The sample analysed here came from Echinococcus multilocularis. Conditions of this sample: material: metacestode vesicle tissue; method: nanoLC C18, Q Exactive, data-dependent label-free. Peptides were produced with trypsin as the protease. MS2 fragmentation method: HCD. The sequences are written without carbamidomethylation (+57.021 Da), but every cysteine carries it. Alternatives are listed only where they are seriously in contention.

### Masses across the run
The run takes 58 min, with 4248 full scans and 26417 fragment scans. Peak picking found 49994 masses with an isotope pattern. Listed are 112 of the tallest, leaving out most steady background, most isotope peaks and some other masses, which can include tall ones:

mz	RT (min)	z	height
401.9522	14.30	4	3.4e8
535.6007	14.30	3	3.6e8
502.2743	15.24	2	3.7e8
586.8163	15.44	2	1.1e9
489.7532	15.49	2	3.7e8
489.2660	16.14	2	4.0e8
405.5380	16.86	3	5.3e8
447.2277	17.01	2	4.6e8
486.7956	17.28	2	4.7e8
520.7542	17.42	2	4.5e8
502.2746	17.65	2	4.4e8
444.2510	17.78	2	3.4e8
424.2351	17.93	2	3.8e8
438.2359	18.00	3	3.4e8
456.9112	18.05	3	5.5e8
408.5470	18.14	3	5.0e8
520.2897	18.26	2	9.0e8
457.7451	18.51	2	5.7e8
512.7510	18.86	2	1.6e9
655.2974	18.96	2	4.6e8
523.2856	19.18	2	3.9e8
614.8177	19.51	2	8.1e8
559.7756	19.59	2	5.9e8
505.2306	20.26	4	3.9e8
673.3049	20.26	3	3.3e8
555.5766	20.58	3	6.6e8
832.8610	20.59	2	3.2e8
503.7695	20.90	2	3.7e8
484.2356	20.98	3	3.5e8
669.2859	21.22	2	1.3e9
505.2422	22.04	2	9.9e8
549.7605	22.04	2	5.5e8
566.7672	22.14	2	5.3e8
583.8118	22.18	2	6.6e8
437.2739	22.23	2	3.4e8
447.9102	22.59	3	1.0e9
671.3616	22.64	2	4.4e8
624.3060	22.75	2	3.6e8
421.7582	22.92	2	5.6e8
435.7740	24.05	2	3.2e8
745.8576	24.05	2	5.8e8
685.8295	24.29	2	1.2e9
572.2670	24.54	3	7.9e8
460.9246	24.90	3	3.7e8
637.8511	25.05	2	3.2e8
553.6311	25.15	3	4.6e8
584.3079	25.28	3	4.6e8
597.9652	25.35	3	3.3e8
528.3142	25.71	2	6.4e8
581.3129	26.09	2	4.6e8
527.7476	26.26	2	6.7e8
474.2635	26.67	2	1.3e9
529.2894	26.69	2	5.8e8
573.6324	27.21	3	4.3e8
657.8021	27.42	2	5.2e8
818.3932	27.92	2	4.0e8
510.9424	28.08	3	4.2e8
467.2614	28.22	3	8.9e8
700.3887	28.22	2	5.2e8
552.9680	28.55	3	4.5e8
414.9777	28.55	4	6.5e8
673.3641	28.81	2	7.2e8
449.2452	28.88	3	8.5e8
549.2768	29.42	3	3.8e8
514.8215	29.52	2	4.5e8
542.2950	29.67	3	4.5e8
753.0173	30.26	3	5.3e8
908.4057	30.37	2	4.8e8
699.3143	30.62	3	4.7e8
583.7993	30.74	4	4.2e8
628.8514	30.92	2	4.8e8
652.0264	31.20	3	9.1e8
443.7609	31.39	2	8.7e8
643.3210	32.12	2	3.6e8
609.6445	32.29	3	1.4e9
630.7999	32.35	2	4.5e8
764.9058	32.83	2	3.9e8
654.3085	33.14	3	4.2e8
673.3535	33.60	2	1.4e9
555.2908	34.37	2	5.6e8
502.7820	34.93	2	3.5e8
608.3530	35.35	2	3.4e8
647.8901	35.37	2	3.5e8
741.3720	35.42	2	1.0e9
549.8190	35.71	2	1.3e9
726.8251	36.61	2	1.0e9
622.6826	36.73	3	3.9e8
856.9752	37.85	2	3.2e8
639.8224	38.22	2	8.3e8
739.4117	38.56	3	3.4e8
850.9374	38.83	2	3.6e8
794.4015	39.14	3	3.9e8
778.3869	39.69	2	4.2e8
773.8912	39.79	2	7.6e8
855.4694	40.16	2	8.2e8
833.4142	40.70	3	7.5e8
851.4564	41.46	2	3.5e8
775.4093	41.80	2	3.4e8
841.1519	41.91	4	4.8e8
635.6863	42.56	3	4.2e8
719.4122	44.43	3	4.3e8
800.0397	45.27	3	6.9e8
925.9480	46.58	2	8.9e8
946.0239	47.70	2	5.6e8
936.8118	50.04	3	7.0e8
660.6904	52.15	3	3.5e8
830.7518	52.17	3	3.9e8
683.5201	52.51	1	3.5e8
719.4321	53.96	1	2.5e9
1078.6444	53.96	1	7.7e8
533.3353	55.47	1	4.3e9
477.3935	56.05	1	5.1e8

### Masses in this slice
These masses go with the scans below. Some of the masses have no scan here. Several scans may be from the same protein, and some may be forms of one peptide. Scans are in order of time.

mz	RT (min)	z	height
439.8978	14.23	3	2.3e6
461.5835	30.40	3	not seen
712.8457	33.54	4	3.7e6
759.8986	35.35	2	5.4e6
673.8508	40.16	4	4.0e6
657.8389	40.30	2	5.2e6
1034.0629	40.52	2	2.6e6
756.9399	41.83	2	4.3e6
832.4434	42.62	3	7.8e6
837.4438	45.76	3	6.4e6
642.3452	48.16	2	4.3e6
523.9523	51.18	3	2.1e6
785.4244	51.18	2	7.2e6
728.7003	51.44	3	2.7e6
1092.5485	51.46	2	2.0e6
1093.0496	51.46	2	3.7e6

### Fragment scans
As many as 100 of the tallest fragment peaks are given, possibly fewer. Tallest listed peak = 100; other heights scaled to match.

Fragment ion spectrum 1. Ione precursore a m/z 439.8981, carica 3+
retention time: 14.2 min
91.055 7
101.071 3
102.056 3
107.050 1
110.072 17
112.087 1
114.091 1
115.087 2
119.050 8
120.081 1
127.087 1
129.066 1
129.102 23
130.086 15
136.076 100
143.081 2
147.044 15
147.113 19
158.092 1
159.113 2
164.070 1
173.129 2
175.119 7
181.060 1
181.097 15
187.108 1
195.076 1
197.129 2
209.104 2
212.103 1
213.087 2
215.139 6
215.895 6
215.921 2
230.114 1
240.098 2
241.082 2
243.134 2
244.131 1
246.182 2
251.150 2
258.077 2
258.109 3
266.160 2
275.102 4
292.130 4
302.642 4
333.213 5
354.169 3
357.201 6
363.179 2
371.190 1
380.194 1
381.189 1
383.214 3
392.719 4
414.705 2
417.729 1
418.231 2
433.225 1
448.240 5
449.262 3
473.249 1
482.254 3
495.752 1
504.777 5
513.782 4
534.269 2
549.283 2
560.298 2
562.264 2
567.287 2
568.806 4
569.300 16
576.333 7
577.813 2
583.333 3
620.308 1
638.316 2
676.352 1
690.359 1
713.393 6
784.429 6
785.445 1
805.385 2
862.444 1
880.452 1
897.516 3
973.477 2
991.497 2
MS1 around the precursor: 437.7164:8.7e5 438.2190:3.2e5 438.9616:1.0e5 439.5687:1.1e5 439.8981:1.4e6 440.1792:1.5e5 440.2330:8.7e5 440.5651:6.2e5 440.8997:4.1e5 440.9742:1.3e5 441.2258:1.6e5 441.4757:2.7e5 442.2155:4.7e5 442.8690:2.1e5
Best candidate: YQELAHKDSVK - almost certain
Matched peaks: 136.076 [Y immonium], 129.102 [y1-H2O], 147.113 [y1], 110.072 [H immonium], 569.300 [y10-NH3++], 130.086 [y1-NH3], 576.333 [y5], 357.201 [y6++], 215.139 [int EL-CO], 713.393 [y6], 784.429 [y7], 504.777 [y9-H2O++], 333.213 [y3], 448.240 [y4], 513.782 [y9++], 292.130 [b2], 392.719 [y7++], 568.806 [y10-H2O++], 275.102 [b2-NH3], 258.109 [int QE], 449.262 [y8++], 897.516 [y8], 101.071 [Q immonium], 102.056 [E immonium], 209.104 [int AH], 159.113 [int SV-CO], 240.098 [int QE-H2O], 266.160 [int HK], 577.813 [y10++], 246.182 [y2], 243.134 [int EL], 230.114 [int QE-CO], 371.190 [int QEL], 244.131 [int KD], 381.189 [int HKD], 187.108 [int SV]

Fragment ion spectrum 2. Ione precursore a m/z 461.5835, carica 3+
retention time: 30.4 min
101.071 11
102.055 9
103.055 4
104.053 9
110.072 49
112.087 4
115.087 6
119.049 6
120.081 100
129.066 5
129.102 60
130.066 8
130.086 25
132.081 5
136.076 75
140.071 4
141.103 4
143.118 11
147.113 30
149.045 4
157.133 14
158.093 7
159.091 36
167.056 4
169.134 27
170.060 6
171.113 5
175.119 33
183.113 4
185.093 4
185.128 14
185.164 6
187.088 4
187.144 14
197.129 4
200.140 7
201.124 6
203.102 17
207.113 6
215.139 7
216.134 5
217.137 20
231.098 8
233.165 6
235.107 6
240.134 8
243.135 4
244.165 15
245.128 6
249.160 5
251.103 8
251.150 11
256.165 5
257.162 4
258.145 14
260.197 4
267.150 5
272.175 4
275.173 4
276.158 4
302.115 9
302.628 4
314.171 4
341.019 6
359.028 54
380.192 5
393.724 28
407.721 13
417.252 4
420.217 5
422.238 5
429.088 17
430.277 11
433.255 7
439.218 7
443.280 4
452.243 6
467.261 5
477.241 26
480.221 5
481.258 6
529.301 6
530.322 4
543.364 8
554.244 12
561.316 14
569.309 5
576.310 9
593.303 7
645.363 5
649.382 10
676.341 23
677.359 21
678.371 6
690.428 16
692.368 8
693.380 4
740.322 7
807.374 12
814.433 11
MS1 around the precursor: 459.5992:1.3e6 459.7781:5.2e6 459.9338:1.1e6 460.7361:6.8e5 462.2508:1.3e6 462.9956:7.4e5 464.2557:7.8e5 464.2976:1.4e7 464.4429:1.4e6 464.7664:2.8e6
Best candidate: YLRPFHFFQK - more likely than not
Matched peaks: 120.081 [F immonium], 136.076 [Y immonium], 129.102 [y1-H2O], 110.072 [H immonium], 147.113 [y1], 130.086 [y1-NH3], 258.145 [y2-NH3], 407.721 [b6++], 814.433 [b6], 101.071 [Q immonium], 433.255 [b3], 481.258 [b7++], 569.309 [y4], 422.238 [y3], 249.160 [a2], 257.162 [y2-H2O], 112.087 [R-NH3 immonium], 275.173 [y2]

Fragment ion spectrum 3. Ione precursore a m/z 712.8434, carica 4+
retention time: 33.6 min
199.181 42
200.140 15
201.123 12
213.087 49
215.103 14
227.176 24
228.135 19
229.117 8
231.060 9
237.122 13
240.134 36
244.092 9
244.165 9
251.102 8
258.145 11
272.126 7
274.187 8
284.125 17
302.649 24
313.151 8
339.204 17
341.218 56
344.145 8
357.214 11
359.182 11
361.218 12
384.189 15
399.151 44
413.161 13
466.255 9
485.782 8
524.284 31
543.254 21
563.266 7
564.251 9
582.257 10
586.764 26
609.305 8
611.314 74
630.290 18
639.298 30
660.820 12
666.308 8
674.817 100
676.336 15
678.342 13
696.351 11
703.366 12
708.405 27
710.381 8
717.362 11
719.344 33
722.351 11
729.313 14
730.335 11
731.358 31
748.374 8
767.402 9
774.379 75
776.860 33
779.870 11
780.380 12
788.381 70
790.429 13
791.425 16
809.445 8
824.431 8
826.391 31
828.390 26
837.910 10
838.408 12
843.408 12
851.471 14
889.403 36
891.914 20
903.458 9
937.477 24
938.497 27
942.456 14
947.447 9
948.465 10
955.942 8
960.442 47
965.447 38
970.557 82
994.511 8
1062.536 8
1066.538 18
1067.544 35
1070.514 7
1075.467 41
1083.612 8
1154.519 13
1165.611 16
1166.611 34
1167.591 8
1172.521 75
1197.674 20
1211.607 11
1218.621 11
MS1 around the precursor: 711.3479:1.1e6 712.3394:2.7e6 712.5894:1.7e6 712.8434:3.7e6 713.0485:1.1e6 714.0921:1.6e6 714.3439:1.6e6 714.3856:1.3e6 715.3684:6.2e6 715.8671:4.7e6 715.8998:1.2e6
Best candidate: DVETHFVHPTNALNVPDADYSYSVR with an M+2 precursor - almost certain
Matched peaks: 674.817 [b12++], 774.379 [y6], 1172.521 [y10], 611.314 [y5], 788.381 [b14++], 213.087 [int PD], 960.442 [y8], 399.151 [int PDAD], 1075.467 [y9], 965.447 [b8], 889.403 [y7], 776.860 [y14-NH3++], 731.358 [b13++], 524.284 [y4], 639.298 [b11++], 586.764 [y10++], 828.390 [b7], 228.135 [int LN], 630.290 [b11-H2O++], 284.125 [int PDA], 200.140 [int LN-CO], 384.189 [int PTNA], 215.103 [b2], 729.313 [b6], 1154.519 [y10-H2O], 201.123 [int VE-CO], 361.218 [y3], 838.408 [b15++ isotope], 779.870 [b14-NH3++], 722.351 [b13-H2O++], 582.257 [b5], 837.910 [b15++], 666.308 [b12-NH3++], 251.102 [int YS], 274.187 [y2], 313.151 [int PTN], 229.117 [int VE], 344.145 [b3]

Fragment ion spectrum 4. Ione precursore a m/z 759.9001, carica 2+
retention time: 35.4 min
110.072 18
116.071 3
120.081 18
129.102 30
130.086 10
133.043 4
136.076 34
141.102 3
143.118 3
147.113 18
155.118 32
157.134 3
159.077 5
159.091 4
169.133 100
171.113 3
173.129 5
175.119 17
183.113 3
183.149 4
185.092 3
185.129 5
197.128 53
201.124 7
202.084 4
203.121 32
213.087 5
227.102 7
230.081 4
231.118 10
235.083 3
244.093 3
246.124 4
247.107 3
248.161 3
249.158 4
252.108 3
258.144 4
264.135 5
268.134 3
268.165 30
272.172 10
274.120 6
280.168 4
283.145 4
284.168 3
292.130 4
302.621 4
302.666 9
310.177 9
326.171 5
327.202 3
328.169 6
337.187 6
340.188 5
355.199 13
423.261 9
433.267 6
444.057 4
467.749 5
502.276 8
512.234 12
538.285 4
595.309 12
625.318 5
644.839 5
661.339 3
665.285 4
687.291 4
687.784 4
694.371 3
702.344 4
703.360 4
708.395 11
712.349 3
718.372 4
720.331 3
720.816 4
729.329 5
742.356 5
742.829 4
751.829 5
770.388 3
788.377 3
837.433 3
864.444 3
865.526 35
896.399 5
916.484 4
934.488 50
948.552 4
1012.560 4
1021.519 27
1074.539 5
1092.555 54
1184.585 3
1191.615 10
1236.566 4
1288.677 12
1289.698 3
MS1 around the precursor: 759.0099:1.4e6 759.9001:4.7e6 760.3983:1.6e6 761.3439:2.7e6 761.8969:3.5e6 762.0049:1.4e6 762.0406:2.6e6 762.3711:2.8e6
Best candidate: VMPVASPELGDLYK - almost certain
Matched peaks: 1092.555 [y10], 934.488 [y8], 136.076 [Y immonium], 203.121 [a2], 268.165 [int PVA], 129.102 [y1-H2O], 1021.519 [y9], 147.113 [y1], 355.199 [int PVAS], 1288.677 [y12], 512.234 [int PELGD], 595.309 [y5], 708.395 [y6], 1191.615 [y11], 130.086 [y1-NH3], 231.118 [b2], 310.177 [y2], 423.261 [y3], 328.169 [b3], 467.749 [y8++], 1074.539 [y10-H2O], 625.318 [int PELGDL], 644.839 [y12++], 340.188 [int PEL], 538.285 [y4], 916.484 [y8-H2O], 258.144 [int VAS], 837.433 [y7]

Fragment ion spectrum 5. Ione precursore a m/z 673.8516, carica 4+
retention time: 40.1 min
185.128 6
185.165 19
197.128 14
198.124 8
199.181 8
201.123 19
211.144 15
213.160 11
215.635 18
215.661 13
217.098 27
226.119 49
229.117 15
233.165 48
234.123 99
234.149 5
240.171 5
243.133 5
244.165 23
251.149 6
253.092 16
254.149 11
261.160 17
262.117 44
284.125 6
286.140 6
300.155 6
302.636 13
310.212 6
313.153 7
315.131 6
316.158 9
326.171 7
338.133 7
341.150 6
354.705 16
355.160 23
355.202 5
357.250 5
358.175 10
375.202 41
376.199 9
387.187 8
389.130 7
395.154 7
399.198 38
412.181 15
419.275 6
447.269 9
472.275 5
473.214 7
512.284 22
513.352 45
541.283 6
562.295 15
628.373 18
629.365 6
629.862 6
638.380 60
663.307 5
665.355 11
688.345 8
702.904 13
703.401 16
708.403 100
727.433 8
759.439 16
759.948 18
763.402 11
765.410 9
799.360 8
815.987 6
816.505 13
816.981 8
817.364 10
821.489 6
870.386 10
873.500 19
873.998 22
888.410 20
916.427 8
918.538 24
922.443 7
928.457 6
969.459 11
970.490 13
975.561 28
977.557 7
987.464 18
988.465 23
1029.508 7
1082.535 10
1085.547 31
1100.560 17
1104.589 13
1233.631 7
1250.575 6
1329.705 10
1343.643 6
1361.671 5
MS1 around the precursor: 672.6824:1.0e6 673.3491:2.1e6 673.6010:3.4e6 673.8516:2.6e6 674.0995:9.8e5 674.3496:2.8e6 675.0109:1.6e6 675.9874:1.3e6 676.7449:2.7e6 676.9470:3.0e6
Best candidate: NFLVACLAHYTAPQEGPLPVIHDK with an M+2 precursor - highly likely
Matched peaks: 708.403 [y6], 234.123 [a2], 262.117 [b2], 375.202 [b3], 399.198 [y3], 975.561 [y9], 918.538 [y8], 355.160 [int PQE], 512.284 [y4], 1100.560 [y20-NH3++], 354.705 [y6++], 412.181 [int PQEG], 562.295 [int PVIHD], 1104.589 [y10], 665.355 [y12++], 358.175 [b3-NH3], 1329.705 [y12], 447.269 [int PVIH], 473.214 [int AHYT], 928.457 [y17-NH3++], 310.212 [int LPV], 1343.643 [b12-H2O], 315.131 [int QEG], 821.489 [y7], 284.125 [int EGP], 1361.671 [b12]

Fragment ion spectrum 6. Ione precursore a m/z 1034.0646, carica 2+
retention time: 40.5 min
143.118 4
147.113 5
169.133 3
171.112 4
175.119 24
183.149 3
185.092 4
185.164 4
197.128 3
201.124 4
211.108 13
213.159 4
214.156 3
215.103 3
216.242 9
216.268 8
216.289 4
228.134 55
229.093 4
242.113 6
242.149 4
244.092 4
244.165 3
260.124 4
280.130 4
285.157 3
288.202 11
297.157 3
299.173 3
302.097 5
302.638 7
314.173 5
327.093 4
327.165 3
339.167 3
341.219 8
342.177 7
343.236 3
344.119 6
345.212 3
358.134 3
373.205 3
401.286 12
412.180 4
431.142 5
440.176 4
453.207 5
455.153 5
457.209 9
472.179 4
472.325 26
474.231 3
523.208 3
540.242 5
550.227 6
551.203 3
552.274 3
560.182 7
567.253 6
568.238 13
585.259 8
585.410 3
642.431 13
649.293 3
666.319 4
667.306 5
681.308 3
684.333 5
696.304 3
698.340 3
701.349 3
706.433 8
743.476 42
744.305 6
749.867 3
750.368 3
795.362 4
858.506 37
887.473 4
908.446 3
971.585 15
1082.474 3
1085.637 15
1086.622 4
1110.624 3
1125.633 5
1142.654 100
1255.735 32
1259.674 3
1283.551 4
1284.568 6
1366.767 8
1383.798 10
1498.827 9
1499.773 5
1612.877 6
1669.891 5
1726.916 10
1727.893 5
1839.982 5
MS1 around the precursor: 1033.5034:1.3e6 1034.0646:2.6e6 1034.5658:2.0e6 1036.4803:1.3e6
Best candidate: VQLGGNDQIGNIDTGIALIR - almost certain
Matched peaks: 1142.654 [y11], 228.134 [b2], 743.476 [y7], 858.506 [y8], 1255.735 [y12], 472.325 [y4], 175.119 [y1], 971.585 [y9], 1085.637 [y10], 642.431 [y6], 211.108 [b2-NH3], 401.286 [y3], 288.202 [y2], 1383.798 [y13], 1726.916 [y17], 1498.827 [y14], 341.219 [b3], 1366.767 [y13-NH3], 342.177 [int LGGN], 344.119 [int GGND], 1612.877 [y15], 667.306 [b7-NH3], 684.333 [b7], 1839.982 [y18], 1669.891 [y16], 1125.633 [y11-NH3], 143.118 [int LG-CO], 242.149 [int QL], 244.092 [int DQ], 666.319 [b7-H2O], 171.112 [int LG], 229.093 [int GGN], 795.362 [b8-NH3], 285.157 [int IGN], 585.410 [y5], 299.173 [int QLG], 358.134 [int NDQ], 552.274 [b6-NH3], 214.156 [int QL-CO], 908.446 [b9-NH3]

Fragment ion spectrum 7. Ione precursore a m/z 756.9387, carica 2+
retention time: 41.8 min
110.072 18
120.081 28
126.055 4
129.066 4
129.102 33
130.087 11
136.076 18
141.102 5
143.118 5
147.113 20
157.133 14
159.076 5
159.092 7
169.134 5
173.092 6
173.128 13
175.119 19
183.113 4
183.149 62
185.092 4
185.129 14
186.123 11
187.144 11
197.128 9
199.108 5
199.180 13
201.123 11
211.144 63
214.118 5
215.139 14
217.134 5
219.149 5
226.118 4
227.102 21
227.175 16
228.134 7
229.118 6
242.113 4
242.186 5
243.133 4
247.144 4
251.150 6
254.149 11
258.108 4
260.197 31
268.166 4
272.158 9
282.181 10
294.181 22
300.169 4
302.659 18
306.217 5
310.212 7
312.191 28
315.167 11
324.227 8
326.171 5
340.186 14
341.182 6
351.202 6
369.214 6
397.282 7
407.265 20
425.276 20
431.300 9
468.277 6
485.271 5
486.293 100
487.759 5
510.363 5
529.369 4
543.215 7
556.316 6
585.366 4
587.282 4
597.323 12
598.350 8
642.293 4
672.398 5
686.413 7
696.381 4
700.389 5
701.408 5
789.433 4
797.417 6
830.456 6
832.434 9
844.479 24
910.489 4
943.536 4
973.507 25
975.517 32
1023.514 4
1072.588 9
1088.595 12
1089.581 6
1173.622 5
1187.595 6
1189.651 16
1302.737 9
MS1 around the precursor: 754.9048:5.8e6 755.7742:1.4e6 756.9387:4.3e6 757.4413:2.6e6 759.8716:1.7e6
Best candidate: LPLTLMSATVPELK - almost certain
Matched peaks: 486.293 [y4], 211.144 [b2], 183.149 [a2], 129.102 [y1-H2O], 975.517 [y9], 260.197 [y2], 312.191 [int PLT], 844.479 [y8], 294.181 [int PLT-H2O], 147.113 [y1], 407.265 [b4-H2O], 425.276 [b4], 1189.651 [y11], 340.186 [int PEL], 1088.595 [y10], 254.149 [int ATV-H2O], 130.087 [y1-NH3], 1302.737 [y12], 272.158 [int ATV], 324.227 [b3], 397.282 [a4], 686.413 [y6], 468.277 [y4-H2O], 369.214 [int ATVP], 556.316 [int PLTLM], 242.186 [y2-H2O], 306.217 [b3-H2O], 326.171 [int VPE], 585.366 [y5]

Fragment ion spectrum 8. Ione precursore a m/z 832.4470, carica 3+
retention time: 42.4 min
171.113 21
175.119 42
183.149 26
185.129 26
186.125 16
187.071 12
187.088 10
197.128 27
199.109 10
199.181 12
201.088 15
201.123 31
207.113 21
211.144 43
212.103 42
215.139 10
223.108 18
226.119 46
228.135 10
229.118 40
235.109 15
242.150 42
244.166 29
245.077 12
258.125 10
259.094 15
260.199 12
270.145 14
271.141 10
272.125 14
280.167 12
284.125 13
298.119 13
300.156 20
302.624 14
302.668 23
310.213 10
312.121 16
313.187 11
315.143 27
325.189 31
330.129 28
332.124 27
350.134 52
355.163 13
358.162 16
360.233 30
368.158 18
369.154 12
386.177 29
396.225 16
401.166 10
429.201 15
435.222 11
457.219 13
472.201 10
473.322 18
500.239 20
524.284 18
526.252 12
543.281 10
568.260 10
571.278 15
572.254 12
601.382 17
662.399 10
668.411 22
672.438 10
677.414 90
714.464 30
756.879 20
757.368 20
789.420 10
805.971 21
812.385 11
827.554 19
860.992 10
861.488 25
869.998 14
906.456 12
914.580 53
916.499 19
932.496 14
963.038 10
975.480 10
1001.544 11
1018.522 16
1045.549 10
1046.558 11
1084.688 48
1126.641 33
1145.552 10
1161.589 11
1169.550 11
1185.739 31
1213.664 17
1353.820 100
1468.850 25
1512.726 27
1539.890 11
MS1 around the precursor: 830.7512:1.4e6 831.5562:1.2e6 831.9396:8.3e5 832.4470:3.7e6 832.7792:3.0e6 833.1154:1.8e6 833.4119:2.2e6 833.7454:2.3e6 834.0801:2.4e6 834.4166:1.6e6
Best candidate: AAVEEAWQAADPATGLSILQIGKR - almost certain
Matched peaks: 1353.820 [y13], 677.414 [y13++], 914.580 [y8], 1084.688 [y10], 242.150 [b3], 175.119 [y1], 1185.739 [y11], 360.233 [y3], 714.464 [y6], 330.129 [int EEA], 861.488 [y17-NH3++], 1468.850 [y14], 668.411 [y13-H2O++], 805.971 [y16++], 300.156 [int AVE], 500.239 [b5], 827.554 [y7], 473.322 [y4], 601.382 [y5], 312.121 [int EEA-H2O], 358.162 [int VEE], 571.278 [b6], 429.201 [int AVEE], 270.145 [int PAT], 869.998 [y17++], 355.163 [int AADP], 457.219 [int AWQA], 284.125 [int ADP], 1539.890 [y15], 860.992 [y17-H2O++], 963.038 [y18++], 543.281 [a6], 271.141 [int QAA]

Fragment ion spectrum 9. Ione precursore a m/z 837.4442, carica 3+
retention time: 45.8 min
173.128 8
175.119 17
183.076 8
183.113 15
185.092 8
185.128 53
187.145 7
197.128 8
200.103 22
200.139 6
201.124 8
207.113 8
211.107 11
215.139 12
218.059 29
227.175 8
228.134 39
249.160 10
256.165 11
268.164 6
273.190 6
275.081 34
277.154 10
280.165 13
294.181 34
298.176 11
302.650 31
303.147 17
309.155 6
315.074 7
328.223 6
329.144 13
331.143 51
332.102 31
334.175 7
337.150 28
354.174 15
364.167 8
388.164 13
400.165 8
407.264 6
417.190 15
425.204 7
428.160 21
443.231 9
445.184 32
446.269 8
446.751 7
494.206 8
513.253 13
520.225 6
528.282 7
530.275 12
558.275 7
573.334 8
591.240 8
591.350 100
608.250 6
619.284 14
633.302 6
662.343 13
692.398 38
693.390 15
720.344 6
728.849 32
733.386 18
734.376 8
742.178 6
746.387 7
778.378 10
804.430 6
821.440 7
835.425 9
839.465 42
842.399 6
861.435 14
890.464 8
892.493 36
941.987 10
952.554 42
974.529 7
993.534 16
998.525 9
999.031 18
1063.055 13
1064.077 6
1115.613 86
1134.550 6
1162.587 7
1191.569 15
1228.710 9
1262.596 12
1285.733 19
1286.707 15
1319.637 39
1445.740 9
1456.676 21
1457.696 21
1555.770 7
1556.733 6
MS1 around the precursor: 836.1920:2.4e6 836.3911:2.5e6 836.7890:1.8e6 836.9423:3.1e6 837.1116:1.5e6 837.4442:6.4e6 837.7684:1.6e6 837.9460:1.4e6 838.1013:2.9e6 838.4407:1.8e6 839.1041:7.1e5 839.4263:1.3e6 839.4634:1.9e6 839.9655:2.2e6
Best candidate: ALAQELTLLVHGAGCLQASELASR with an M+2 precursor - more likely than not; ALAQ(+0.98)ELTLLVHGAGCLQASELASR with an M+1 precursor - less likely
A deamidated peptide is hard to tell from a heavier isotope of the unmodified one.
Matched peaks (top candidate): 185.128 [b2], 331.143 [int GCL], 1319.637 [y13], 728.849 [y14++], 1456.676 [y14], 999.031 [y19++ isotope], 733.386 [y7], 175.119 [y1], 1191.569 [y11], 861.435 [y8], 662.343 [y6], 1063.055 [y20++], 329.144 [int AQE], 1262.596 [y12], 256.165 [b3], 778.378 [y15++], 941.987 [y18++], 1228.710 [b12-H2O], 998.525 [y19++], 446.269 [y4], 1555.770 [y15], 974.529 [y9], 558.275 [y5-NH3], 1162.587 [y22++], 328.223 [int LTL], 1134.550 [y10], 720.344 [y14-NH3++]

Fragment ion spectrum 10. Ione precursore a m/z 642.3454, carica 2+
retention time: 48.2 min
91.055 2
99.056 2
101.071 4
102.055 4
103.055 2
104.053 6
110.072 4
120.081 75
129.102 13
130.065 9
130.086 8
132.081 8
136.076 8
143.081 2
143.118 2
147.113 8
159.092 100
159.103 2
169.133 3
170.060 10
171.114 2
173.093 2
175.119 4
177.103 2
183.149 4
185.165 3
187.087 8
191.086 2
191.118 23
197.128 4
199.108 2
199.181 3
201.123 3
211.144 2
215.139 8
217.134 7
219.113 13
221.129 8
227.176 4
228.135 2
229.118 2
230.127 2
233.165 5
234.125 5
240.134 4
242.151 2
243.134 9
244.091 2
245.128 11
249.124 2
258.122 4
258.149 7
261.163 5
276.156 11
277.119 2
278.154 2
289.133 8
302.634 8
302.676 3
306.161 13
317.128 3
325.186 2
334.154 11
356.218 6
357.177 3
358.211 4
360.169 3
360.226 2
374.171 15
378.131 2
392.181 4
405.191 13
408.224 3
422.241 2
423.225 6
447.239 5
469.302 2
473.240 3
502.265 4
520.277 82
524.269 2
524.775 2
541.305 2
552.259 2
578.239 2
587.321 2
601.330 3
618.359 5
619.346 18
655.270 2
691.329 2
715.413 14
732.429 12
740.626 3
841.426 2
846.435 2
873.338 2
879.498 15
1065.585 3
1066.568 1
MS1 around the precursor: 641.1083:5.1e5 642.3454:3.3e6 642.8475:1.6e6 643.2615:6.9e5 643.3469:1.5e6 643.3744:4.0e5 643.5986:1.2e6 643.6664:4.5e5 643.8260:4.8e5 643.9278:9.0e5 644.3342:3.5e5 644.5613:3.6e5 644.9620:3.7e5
Best candidate: FAWFIVPFEK - almost certain
Matched peaks: 159.092 [W immonium], 520.277 [y4], 120.081 [F immonium], 191.118 [a2], 619.346 [y5], 879.498 [y7], 374.171 [int PFE], 405.191 [b3], 219.113 [b2], 306.161 [int WF-CO], 129.102 [y1-H2O], 732.429 [y6], 334.154 [int WF], 245.128 [int PF], 276.156 [y2], 147.113 [y1], 130.086 [y1-NH3], 217.134 [int PF-CO], 423.225 [y3], 447.239 [int WFI], 258.122 [int AW], 502.265 [y4-H2O], 197.128 [int VP], 102.055 [E immonium], 1065.585 [y8], 601.330 [y5-H2O], 169.133 [int VP-CO], 473.240 [int VPFE], 552.259 [b4], 524.775 [y8-NH3++], 249.124 [int FE-CO], 277.119 [int FE], 524.269 [a4], 360.226 [int FIV], 230.127 [int AW-CO]

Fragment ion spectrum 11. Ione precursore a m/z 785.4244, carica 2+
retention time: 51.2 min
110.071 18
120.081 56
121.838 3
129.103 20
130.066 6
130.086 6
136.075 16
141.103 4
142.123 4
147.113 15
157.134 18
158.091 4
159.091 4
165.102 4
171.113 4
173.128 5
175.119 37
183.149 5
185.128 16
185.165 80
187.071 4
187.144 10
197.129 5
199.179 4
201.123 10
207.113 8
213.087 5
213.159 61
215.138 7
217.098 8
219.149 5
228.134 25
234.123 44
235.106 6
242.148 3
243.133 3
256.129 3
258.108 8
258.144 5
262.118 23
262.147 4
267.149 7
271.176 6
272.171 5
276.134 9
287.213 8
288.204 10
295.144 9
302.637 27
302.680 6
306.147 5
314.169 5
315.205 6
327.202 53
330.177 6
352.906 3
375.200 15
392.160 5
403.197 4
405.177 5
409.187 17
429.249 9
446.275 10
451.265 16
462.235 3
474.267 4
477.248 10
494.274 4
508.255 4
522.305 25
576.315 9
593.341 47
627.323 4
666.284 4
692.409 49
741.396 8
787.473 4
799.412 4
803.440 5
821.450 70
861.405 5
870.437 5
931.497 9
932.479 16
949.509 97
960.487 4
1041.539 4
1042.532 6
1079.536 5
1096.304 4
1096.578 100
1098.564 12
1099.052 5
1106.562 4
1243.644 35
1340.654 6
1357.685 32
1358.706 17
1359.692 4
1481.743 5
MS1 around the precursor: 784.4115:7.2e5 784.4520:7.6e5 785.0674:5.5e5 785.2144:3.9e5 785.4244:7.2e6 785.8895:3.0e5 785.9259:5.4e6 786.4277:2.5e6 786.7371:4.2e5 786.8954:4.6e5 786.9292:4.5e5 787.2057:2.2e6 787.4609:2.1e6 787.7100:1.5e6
Best candidate: VLNFFQEVAAYLR - almost certain
Matched peaks: 1096.578 [y9], 949.509 [y8], 185.165 [a2], 821.450 [y7], 213.159 [b2], 120.081 [F immonium], 327.202 [b3], 692.409 [y6], 593.341 [y5], 234.123 [int NF-CO], 175.119 [y1], 1243.644 [y10], 1357.685 [y11], 522.305 [y4], 228.134 [int LN], 262.118 [int NF], 409.187 [int NFF], 451.265 [y3], 136.075 [Y immonium], 932.479 [y8-NH3], 375.200 [int LNF], 446.275 [a4], 288.204 [y2], 576.315 [y5-NH3], 276.134 [int FQ], 931.497 [y8-H2O], 295.144 [int FF], 258.108 [int QE], 207.113 [int AY-CO], 267.149 [int FF-CO], 1340.654 [y11-NH3], 235.106 [int AY], 271.176 [y2-NH3], 405.177 [int FQE], 803.440 [y7-H2O], 306.147 [int AAY], 861.405 [b7-NH3], 158.091 [y1-NH3], 960.487 [b8-NH3], 474.267 [b4], 171.113 [int VA], 242.148 [int VAA]

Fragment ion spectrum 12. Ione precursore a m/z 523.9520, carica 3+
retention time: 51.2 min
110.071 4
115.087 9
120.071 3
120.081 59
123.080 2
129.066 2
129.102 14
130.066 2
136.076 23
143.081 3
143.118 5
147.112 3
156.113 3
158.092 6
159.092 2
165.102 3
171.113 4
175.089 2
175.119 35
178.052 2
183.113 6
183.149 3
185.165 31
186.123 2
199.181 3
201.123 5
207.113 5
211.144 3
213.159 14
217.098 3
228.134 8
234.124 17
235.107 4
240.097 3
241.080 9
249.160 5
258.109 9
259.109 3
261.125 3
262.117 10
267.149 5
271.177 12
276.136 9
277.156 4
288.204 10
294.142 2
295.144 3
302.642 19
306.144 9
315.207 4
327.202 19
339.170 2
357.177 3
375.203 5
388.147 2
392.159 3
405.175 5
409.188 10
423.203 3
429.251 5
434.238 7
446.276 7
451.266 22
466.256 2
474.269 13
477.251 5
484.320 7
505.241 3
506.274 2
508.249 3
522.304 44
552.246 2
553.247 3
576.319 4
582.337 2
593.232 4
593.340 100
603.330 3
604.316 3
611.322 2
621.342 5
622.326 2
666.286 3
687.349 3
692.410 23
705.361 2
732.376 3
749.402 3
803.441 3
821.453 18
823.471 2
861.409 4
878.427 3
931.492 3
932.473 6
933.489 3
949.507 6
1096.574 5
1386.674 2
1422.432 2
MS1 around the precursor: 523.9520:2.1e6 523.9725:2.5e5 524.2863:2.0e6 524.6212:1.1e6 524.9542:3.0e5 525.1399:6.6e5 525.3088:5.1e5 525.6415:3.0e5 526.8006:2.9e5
Same neutral mass as scan 11, at another charge and at about the same time. Shared peaks include that scan's y2, y3, y4, y5, y6, y7, y8 and y9.
Best candidate: VLNFFQEVAAYLR - almost certain
Matched peaks: 593.340 [y5], 120.081 [F immonium], 522.304 [y4], 175.119 [y1], 185.165 [a2], 136.076 [Y immonium], 692.410 [y6], 451.266 [y3], 327.202 [b3], 821.453 [y7], 234.124 [int NF-CO], 213.159 [b2], 474.269 [b4], 271.177 [y2-NH3], 288.204 [y2], 409.188 [int NFF], 262.117 [int NF], 115.087 [int AA-CO], 306.144 [int AAY], 276.136 [int FQ], 258.109 [int QE], 228.134 [int LN], 446.276 [a4], 434.238 [y3-NH3], 949.507 [y8], 932.473 [y8-NH3], 158.092 [y1-NH3], 375.203 [int LNF], 1096.574 [y9], 267.149 [int FF-CO], 405.175 [int FQE], 143.118 [int VA-CO], 249.160 [int YL-CO], 207.113 [int AY-CO], 621.342 [b5], 576.319 [y5-NH3], 861.409 [b7-NH3], 277.156 [int YL], 171.113 [int VA], 235.107 [int AY], 749.402 [b6], 732.376 [b6-NH3], 604.316 [b5-NH3], 803.441 [y7-H2O], 143.081 [int AA], 295.144 [int FF], 878.427 [b7], 423.203 [int FFQ], 603.330 [b5-H2O], 357.177 [int QEV], 931.492 [y8-H2O], 240.097 [int QE-H2O], 552.246 [int FFQE], 466.256 [y8-H2O++], 622.326 [y10++]

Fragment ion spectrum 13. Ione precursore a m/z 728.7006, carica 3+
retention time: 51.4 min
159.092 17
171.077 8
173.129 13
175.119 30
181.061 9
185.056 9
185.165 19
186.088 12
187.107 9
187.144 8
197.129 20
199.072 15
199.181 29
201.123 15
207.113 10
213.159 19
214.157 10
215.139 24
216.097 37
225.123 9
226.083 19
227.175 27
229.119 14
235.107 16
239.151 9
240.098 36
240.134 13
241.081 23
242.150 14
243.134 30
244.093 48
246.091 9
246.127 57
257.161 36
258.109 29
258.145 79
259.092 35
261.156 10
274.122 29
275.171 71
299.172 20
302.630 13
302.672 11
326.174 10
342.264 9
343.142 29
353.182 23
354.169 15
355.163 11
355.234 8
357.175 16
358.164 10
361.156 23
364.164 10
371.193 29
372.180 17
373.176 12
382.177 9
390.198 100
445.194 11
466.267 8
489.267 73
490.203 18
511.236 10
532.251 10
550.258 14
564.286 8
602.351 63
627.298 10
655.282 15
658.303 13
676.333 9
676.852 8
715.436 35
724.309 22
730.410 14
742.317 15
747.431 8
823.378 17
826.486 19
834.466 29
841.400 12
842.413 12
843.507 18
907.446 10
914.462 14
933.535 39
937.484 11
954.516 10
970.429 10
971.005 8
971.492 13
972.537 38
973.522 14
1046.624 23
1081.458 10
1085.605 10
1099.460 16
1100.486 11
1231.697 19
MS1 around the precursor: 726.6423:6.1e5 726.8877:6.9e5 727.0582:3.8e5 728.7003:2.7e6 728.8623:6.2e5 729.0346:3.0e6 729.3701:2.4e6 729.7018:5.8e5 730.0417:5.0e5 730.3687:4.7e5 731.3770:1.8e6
Best candidate: CLSFFSVEEIEQLLVDQK - almost certain
Matched peaks: 390.198 [y3], 258.145 [y2-NH3], 489.267 [y4], 275.171 [y2], 602.351 [y5], 246.127 [a2], 972.537 [y8], 257.161 [y2-H2O], 715.436 [y6], 371.193 [int IEQ], 274.122 [b2], 343.142 [b3-H2O], 361.156 [b3], 353.182 [int IEQ-H2O], 724.309 [b6-H2O], 843.507 [y7], 490.203 [b4-H2O], 823.378 [b7-H2O], 1099.460 [b9], 655.282 [b5], 742.317 [b6], 373.176 [y3-NH3], 841.400 [b7], 445.194 [int SVEE], 970.429 [b8], 364.164 [int SFF-H2O], 954.516 [y8-H2O], 627.298 [a5], 1081.458 [b9-H2O], 1085.605 [y9], 382.177 [int SFF], 355.234 [int QLL]

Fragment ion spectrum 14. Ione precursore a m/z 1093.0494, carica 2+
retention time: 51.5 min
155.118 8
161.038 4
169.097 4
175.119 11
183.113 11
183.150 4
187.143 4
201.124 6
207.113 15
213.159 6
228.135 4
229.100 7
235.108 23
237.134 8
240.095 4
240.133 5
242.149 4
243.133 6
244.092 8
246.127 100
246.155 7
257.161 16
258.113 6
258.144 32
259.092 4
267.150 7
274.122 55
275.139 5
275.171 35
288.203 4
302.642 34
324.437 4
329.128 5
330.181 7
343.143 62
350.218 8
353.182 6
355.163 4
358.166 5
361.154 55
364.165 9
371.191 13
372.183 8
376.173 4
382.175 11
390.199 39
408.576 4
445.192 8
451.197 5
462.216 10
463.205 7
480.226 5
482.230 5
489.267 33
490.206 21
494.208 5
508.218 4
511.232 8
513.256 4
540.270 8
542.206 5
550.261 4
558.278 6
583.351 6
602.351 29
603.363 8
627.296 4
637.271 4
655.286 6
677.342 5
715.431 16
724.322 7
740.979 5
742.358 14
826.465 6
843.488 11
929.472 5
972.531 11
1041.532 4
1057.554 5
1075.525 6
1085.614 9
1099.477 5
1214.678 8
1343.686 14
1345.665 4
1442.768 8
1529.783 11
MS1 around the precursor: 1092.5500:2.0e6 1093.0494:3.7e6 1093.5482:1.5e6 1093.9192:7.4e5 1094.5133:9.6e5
Best candidate: CLSFFSVEEIEQLLVDQK with an M+1 precursor - almost certain
Matched peaks: 246.127 [a2], 343.143 [b3-H2O], 361.154 [b3], 274.122 [b2], 390.199 [y3], 275.171 [y2], 489.267 [y4], 258.144 [y2-NH3], 602.351 [y5], 235.108 [int SF], 490.206 [b4-H2O], 257.161 [y2-H2O], 715.431 [y6], 207.113 [int SF-CO], 1343.686 [y11], 371.191 [int IEQ], 382.175 [int SFF], 972.531 [y8], 183.113 [int LS-H2O], 1529.783 [y13], 843.488 [y7], 1085.614 [y9], 364.165 [int SFF-H2O], 1214.678 [y10], 244.092 [int DQ], 445.192 [int SVEE], 1442.768 [y12], 372.183 [y3-H2O], 724.322 [b6-H2O], 213.159 [int LV], 201.124 [int LS], 243.133 [int EI], 826.465 [y7-NH3], 655.286 [b5], 353.182 [int IEQ-H2O], 480.226 [a4], 1099.477 [b9], 508.218 [b4], 637.271 [b5-H2O], 259.092 [int EE], 627.296 [a5], 242.149 [int QL]

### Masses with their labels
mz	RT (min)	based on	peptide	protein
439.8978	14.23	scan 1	YQELAHKDSVK	Tyrosine--tRNA ligase (A0A068YGL1)
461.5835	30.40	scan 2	YLRPFHFFQK (uncertain)	Tyrosine--tRNA ligase (A0A068YGL1), if the peptide is right
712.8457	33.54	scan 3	DVETHFVHPTNALNVPDADYSYSVR with an M+2 precursor	p30 dbc protein (A0A068Y9Q0)
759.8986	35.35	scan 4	VMPVASPELGDLYK	p30 dbc protein (A0A068Y9Q0)
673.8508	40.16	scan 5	NFLVACLAHYTAPQEGPLPVIHDK with an M+2 precursor	Tyrosine--tRNA ligase (A0A068YGL1)
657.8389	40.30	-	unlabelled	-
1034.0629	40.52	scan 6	VQLGGNDQIGNIDTGIALIR	Tyrosine--tRNA ligase (A0A068YGL1)
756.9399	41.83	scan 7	LPLTLMSATVPELK	p30 dbc protein (A0A068Y9Q0)
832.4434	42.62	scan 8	AAVEEAWQAADPATGLSILQIGKR	Tyrosine--tRNA ligase (A0A068YGL1)
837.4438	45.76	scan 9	ALAQELTLLVHGAGCLQASELASR with an M+2 precursor (uncertain)	Tyrosine--tRNA ligase (A0A068YGL1)
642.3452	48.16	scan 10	FAWFIVPFEK	Tyrosine--tRNA ligase (A0A068YGL1)
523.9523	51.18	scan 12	VLNFFQEVAAYLR	Tyrosine--tRNA ligase (A0A068YGL1)
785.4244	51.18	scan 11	VLNFFQEVAAYLR	Tyrosine--tRNA ligase (A0A068YGL1)
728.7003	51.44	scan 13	CLSFFSVEEIEQLLVDQK	Tyrosine--tRNA ligase (A0A068YGL1)
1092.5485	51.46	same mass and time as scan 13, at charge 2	CLSFFSVEEIEQLLVDQK	Tyrosine--tRNA ligase (A0A068YGL1)
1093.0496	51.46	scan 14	CLSFFSVEEIEQLLVDQK with an M+1 precursor	Tyrosine--tRNA ligase (A0A068YGL1)

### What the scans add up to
- Scans 1, 5, 6, 8, 9, 10, 11, 12, 13 and 14: 8 peptides of Tyrosine--tRNA ligase (EmuJ_000901500, A0A068YGL1). These scans cover residues 9-32, 67-86, 152-169, 180-203, 232-255 and 330-363 of its 367 residues. Scan 2 may belong here too.
- Scans 3, 4 and 7: 3 peptides of p30 dbc protein (A0A068Y9Q0). These scans cover residues 98-111 and 154-192 of its 891 residues.